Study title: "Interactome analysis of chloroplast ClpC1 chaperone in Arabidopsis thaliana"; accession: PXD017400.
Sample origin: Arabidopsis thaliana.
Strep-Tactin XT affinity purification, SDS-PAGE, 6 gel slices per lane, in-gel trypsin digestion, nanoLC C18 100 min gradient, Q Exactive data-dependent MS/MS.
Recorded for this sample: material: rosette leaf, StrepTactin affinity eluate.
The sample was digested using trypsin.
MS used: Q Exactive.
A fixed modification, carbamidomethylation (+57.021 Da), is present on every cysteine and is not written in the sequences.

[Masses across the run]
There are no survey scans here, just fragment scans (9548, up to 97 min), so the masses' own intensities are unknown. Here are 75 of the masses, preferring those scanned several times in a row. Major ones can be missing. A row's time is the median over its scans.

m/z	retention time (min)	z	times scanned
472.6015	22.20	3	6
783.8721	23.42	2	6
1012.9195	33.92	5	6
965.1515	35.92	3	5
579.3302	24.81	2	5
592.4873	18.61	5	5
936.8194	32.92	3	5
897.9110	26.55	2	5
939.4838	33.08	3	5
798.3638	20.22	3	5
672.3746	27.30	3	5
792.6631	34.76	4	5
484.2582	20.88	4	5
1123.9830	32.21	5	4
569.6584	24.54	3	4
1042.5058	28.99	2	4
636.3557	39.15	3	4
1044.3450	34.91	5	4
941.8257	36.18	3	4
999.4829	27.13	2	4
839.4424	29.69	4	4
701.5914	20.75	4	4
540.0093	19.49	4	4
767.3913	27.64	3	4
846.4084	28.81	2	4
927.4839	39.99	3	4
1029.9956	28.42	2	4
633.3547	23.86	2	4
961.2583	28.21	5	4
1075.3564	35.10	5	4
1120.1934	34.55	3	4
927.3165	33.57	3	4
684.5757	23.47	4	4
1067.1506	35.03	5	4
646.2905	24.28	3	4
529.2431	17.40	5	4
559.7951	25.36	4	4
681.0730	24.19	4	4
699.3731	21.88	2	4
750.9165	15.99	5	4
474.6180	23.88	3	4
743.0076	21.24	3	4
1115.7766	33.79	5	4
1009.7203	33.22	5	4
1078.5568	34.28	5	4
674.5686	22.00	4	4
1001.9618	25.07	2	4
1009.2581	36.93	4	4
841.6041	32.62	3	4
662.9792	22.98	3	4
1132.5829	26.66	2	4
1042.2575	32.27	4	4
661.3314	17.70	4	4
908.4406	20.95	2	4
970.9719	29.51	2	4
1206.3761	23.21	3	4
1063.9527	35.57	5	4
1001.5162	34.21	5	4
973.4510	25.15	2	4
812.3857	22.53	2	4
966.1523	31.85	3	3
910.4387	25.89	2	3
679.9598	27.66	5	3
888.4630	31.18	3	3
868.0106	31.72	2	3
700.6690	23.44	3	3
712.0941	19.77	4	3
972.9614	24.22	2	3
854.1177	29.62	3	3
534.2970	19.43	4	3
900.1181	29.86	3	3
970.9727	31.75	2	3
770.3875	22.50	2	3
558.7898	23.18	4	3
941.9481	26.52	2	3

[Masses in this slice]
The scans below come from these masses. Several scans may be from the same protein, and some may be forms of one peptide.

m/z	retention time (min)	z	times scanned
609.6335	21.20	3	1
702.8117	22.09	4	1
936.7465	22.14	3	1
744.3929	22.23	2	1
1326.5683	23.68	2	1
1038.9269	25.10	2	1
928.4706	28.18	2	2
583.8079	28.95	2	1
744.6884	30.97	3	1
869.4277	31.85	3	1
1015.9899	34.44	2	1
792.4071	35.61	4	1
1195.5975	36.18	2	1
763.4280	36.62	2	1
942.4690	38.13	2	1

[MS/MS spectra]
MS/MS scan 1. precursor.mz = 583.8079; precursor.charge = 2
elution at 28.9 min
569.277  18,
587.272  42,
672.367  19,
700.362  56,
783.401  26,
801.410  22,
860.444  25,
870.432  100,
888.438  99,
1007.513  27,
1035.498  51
Sequence: RDVESLTSFL [99%]
Source protein: 5'-adenylylsulfate reductase 1, chloroplastic (APR1, P92979)
Fragment annotation: b5 (587.272) | b6 (700.362) | b7 (801.410) | b8 (888.438) | b9 (1035.498) | b5-H2O (569.277) | b7-H2O (783.401) | b8-H2O (870.432) | a6 (672.367) | a8 (860.444) | a9 (1007.513)

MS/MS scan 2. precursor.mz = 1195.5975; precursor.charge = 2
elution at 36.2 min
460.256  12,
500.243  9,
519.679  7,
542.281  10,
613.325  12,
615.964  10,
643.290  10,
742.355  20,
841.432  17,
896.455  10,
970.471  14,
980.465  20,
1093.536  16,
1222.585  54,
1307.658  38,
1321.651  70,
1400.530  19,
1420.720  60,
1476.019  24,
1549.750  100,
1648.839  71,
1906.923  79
Sequence: VAEIAEEVEVVEIEDFEELAK [90%]
Source protein: 5'-adenylylsulfate reductase 1, chloroplastic (APR1, P92979)
Fragment annotation: y8 (980.465) | y9 (1093.536) | y10 (1222.585) | y11 (1321.651) | y12 (1420.720) | y13 (1549.750) | y14 (1648.839) | y16 (1906.923) | b6 (613.325) | b7 (742.355) | b8 (841.432) | b9 (970.471)

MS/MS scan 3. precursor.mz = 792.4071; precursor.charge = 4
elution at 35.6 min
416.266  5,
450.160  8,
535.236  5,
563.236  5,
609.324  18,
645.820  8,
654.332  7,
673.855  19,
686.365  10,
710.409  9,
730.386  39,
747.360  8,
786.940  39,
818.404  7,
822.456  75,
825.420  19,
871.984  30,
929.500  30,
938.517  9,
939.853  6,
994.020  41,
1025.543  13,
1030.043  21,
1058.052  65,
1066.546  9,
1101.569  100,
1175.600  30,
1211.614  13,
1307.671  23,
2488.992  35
Sequence: YGNDIAIAFSGAEDVALIEYAHLTGRPFR [99%]
Source protein: 5'-adenylylsulfate reductase 1, chloroplastic (APR1, P92979)
Fragment annotation: y10^2 (609.324) | y11^2 (673.855) | y12^2 (730.386) | y13^2 (786.940) | y14^2 (822.456) | y15^2 (871.984) | y16^2 (929.500) | y17^2 (994.020) | y19^2 (1058.052) | y20^2 (1101.569) | b4 (450.160) | b5 (563.236) | b7 (747.360) | b8 (818.404)

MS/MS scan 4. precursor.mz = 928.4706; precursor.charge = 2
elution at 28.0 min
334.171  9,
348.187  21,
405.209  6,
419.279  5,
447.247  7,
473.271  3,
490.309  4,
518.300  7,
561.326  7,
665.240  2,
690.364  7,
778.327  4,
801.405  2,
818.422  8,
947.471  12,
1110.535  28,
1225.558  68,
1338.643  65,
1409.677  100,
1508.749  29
Sequence: LAYVALDYEQELETAK [99%]
Source protein: Actin-7 (ACT7, P53492)
Fragment annotation: y5 (561.326) | y6 (690.364) | y7 (818.422) | y8 (947.471) | y9 (1110.535) | y10 (1225.558) | y11 (1338.643) | y12 (1409.677) | y13 (1508.749) | b3 (348.187) | b5 (518.300) | y7-NH3 (801.405)

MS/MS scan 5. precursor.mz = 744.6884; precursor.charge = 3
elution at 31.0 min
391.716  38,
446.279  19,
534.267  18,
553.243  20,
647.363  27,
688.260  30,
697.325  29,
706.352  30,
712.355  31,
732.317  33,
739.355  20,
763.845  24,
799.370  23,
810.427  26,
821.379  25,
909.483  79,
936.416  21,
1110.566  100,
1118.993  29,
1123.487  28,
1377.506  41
Sequence: YPIEHGIVSNWDDMEKIW [90%]
Source protein: Actin-7 (ACT7, P53492) (or a close relative)
Fragment annotation: y3 (446.279) | y5 (706.352) | y6 (821.379) | y7 (936.416) | b6 (697.325) | b7 (810.427) | b8 (909.483) | b10 (1110.566) | b13^2 (763.845) | y8-NH3^2 (553.243) | internal-PIEHG (534.267)

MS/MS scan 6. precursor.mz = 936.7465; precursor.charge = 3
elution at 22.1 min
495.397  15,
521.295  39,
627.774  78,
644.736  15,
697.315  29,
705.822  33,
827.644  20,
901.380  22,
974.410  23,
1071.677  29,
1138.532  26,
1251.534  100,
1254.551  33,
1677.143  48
Sequence: RVHQPNYEDDVGFGGYGGYGAGSDYK [60%]
Source protein: Oleosin 20.3 kDa (OL2, Q42431), if the peptide is right
Fragment annotation: y7 (697.315) | y13 (1251.534) | b4 (521.295) | b10 (1254.551) | b10^2 (627.774) | b12^2 (705.822)

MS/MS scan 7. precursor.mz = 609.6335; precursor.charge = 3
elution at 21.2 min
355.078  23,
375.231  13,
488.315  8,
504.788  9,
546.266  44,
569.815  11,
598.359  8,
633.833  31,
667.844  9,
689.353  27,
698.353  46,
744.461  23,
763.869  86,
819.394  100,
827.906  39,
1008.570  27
Sequence: TAQMEEETYKQLVEK [99%]
Source protein: Temperature-induced lipocalin-1 (TIL, Q9FGT8)
Fragment annotation: y4 (488.315) | y6 (744.461) | y8 (1008.570) | y8^2 (504.788) | y10^2 (633.833) | y11^2 (698.353) | y12^2 (763.869) | y13^2 (827.906) | y5-H2O (598.359) | y11-H2O^2 (689.353) | y13-NH3^2 (819.394)

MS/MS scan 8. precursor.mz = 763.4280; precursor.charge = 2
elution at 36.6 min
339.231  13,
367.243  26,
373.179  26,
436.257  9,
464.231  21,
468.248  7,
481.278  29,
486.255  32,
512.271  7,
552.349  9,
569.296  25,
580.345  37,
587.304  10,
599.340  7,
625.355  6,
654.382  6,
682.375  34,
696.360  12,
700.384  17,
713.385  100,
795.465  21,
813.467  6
Sequence: GISDIITIPGLVNVD [90%]
Source protein: Cell division protein FtsZ homolog 2-1, chloroplastic (FTSZ2-1, O82533) (or a close relative)
Fragment annotation: y7 (713.385) | b4 (373.179) | b5 (486.255) | b6 (599.340) | b7 (700.384) | b8 (813.467) | y7-NH3 (696.360) | b5-H2O (468.248) | b7-H2O (682.375) | b8-H2O (795.465) | internal-PGLVN (481.278) | internal-PGLVNV (580.345)

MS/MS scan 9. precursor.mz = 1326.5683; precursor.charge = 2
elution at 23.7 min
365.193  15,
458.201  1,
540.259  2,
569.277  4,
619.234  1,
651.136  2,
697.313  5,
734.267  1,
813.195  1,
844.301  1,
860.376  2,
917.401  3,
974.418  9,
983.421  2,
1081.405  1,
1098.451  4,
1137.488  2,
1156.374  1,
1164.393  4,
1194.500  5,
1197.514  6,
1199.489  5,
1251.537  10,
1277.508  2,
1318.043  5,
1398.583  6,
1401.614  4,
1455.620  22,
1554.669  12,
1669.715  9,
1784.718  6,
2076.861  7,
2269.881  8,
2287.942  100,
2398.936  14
Sequence: VHQPNYEDDVGFGGYGGYGAGSDYK [99%]
Source protein: Oleosin 20.3 kDa (OL2, Q42431)
Fragment annotation: y7 (697.313) | y8 (860.376) | y9 (917.401) | y10 (974.418) | y11 (1137.488) | y12 (1194.500) | y13 (1251.537) | y14 (1398.583) | y15 (1455.620) | y16 (1554.669) | y17 (1669.715) | y18 (1784.718) | y20 (2076.861) | y22 (2287.942) | b3 (365.193) | b8 (983.421) | b9 (1098.451) | b10 (1197.514) | b12 (1401.614) | y23-NH3 (2398.936) | y23-H2O^2 (1199.489) | b9-NH3 (1081.405) | parent-NH3^2 (1318.043) | internal-PNYED (619.234) | internal-PNYEDD (734.267)

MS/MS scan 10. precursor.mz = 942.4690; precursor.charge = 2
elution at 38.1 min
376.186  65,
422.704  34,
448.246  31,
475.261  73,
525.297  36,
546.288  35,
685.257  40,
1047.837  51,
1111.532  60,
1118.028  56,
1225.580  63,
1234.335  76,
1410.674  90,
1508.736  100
Sequence: (fo)-LAYVALDYEQELETAK [40%]
Source protein: Actin-7 (ACT7, P53492), if the peptide is right
Fragment annotation: y4 (448.246) | y10 (1225.580) | y13 (1508.736) | b3 (376.186) | b4 (475.261) | b5 (546.288)

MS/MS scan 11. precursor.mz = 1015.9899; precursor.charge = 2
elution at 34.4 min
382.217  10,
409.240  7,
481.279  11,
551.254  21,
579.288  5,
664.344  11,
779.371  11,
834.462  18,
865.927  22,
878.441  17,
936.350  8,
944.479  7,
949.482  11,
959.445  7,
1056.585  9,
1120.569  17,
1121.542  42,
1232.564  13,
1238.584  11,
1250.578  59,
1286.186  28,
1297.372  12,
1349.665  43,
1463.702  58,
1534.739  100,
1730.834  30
Sequence: WNPVANVEGN(deam)DVWNFLR [95%]
Source protein: 5'-adenylylsulfate reductase 1, chloroplastic (APR1, P92979) (or a close relative)
Fragment annotation: y6 (834.462) | y7 (949.482) | y9 (1121.542) | y10 (1250.578) | y11 (1349.665) | y12 (1463.702) | y13 (1534.739) | y15 (1730.834) | y15^2 (865.927) | y10-H2O (1232.564) | b5-NH3 (551.254) | internal-PVANV (481.279)

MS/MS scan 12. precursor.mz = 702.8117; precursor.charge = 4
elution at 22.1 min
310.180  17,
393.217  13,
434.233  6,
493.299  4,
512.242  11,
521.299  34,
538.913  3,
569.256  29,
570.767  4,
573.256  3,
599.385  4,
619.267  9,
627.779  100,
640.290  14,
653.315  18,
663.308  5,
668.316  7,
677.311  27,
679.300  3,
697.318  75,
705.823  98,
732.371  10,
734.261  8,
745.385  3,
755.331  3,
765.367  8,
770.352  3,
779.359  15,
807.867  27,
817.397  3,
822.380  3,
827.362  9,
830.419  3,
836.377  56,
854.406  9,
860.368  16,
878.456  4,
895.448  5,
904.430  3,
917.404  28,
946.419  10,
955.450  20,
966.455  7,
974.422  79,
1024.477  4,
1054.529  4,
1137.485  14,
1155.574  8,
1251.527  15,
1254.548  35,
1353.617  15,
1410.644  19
Relative to scan 9, this peptide measures about 156.10 Da heavier. Recurring here: that scan's y7, y8, y9, y10, y11 and y13. Moved by the same mass: scan 9's b3 to 521.299 (b4 here), b9 to 1254.548 (b10 here), b10 to 1353.617 (b11 here).
Sequence: RVHQPNYEDDVGFGGYGGYGAGSDYK [99%]
Source protein: Oleosin 20.3 kDa (OL2, Q42431)
Fragment annotation: y2 (310.180) | y4 (512.242) | y5 (569.256) | y6 (640.290) | y7 (697.318) | y8 (860.368) | y9 (917.404) | y10 (974.422) | y11 (1137.485) | y13 (1251.527) | b4 (521.299) | b7 (895.448) | b10 (1254.548) | b10^2 (627.779) | b11 (1353.617) | b11^2 (677.311) | b12 (1410.644) | b12^2 (705.823) | b13^2 (779.359) | b14^2 (807.867) | b14^3 (538.913) | b15^2 (836.377) | b17^2 (946.419) | y7-H2O (679.300) | b10-NH3^2 (619.267) | b11-H2O^2 (668.316) | b13-H2O^2 (770.352) | b15-H2O^2 (827.362) | a4 (493.299) | internal-PNYEDD (734.261)
Apparently also in the isolation window: SYTVTGVEM(ox)FQK [z=2] - y7 (854.406) | y8 (955.450) | y9 (1054.529) | y10 (1155.574)

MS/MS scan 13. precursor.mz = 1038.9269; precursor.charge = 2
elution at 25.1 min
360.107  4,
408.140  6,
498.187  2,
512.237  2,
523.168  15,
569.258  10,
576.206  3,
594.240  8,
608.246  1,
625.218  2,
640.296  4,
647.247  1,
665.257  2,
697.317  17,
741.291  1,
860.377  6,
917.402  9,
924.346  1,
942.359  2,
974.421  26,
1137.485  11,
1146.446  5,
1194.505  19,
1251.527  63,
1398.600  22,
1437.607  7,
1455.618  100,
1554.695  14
Against scan 9, the neutral mass is about 575.28 Da lighter. Shared peaks include that scan's y9, y10, y11, y12, y13, y14, y15 and y16. Moved by the same mass: scan 9's b8 to 408.140 (b3 here), b9 to 523.168 (b4 here).
Sequence: YEDDVGFGGYGGYGAGSDYK [99%]
Source protein: Oleosin 20.3 kDa (OL2, Q42431)
Fragment annotation: y4 (512.237) | y5 (569.258) | y6 (640.296) | y7 (697.317) | y8 (860.377) | y9 (917.402) | y10 (974.421) | y11 (1137.485) | y12 (1194.505) | y13 (1251.527) | y14 (1398.600) | y15 (1455.618) | y16 (1554.695) | b3 (408.140) | b4 (523.168) | y15-H2O (1437.607) | internal-EDD (360.107)

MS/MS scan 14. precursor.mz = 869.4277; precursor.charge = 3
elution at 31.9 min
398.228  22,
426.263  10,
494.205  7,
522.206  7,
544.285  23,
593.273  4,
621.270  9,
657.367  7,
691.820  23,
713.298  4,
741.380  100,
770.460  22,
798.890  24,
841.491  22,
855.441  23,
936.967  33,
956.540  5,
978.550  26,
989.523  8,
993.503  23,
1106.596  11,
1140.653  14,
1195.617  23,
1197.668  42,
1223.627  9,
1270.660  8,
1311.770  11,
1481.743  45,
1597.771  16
Sequence: GDYWVLYIDPDYQHALIGQPSR [99%]
Source protein: Temperature-induced lipocalin-1 (TIL, Q9FGT8)
Fragment annotation: y5 (544.285) | y6 (657.367) | y7 (770.460) | y8 (841.491) | y9 (978.550) | y10 (1106.596) | y13 (1481.743) | y13^2 (741.380) | y14^2 (798.890) | y15^2 (855.441) | y16^2 (936.967) | y17^2 (993.503) | b4 (522.206) | b5 (621.270) | a4 (494.205) | a5 (593.273)

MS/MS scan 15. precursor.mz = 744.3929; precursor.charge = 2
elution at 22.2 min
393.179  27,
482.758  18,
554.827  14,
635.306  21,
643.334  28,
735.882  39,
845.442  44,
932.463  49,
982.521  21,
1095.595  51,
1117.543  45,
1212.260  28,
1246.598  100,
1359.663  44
Sequence: KLENASPLEIMDK [99%]
Source protein: 5'-adenylylsulfate reductase 1, chloroplastic (APR1, P92979)
Fragment annotation: y3 (393.179) | y5 (635.306) | y7 (845.442) | y8 (932.463) | y10 (1117.543) | y11 (1246.598) | y12 (1359.663) | b6 (643.334) | b9 (982.521) | b10 (1095.595) | b9-H2O^2 (482.758) | parent-NH3^2 (735.882)

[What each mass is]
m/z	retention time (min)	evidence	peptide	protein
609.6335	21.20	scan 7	TAQMEEETYKQLVEK	TIL
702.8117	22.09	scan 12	RVHQPNYEDDVGFGGYGGYGAGSDYK	OL2
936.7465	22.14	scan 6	RVHQPNYEDDVGFGGYGGYGAGSDYK (uncertain)	OL2, if the peptide is right
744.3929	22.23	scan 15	KLENASPLEIMDK	APR1
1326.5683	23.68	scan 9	VHQPNYEDDVGFGGYGGYGAGSDYK	OL2
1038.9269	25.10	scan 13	YEDDVGFGGYGGYGAGSDYK	OL2
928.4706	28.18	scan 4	LAYVALDYEQELETAK	ACT7
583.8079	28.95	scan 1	RDVESLTSFL	APR1
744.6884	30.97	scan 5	YPIEHGIVSNWDDMEKIW	ACT7 (or a close relative)
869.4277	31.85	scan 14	GDYWVLYIDPDYQHALIGQPSR	TIL
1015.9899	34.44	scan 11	WNPVANVEGN(deam)DVWNFLR	APR1 (or a close relative)
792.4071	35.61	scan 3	YGNDIAIAFSGAEDVALIEYAHLTGRPFR	APR1
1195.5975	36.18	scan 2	VAEIAEEVEVVEIEDFEELAK	APR1
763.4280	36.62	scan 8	GISDIITIPGLVNVD	FTSZ2-1 (or a close relative)
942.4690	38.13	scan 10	(fo)-LAYVALDYEQELETAK (only a guess)	ACT7, if the peptide is right

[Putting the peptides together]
- Scans 1, 2, 3, 11 and 15: 5 peptides of 5'-adenylylsulfate reductase 1, chloroplastic (APR1, P92979). These scans cover residues 78-111, 116-144, 259-275 and 452-461 of its 465 residues. 1 of the peptides could also come from a close relative.
- Scans 4 and 5: 2 peptides of Actin-7 (ACT7, P53492). These scans cover residues 71-88 and 218-233 of its 377 residues. 1 of the peptides could also come from a close relative. Scan 10 may belong here too.
- Scans 7 and 14: 2 peptides of Temperature-induced lipocalin-1 (TIL, Q9FGT8). These scans cover residues 100-121 and 130-144 of its 186 residues.
- Scans 9, 12 and 13: 3 peptides of Oleosin 20.3 kDa (OL2, Q42431). These scans cover residues 18-43 of its 191 residues. Scan 6 may belong here too.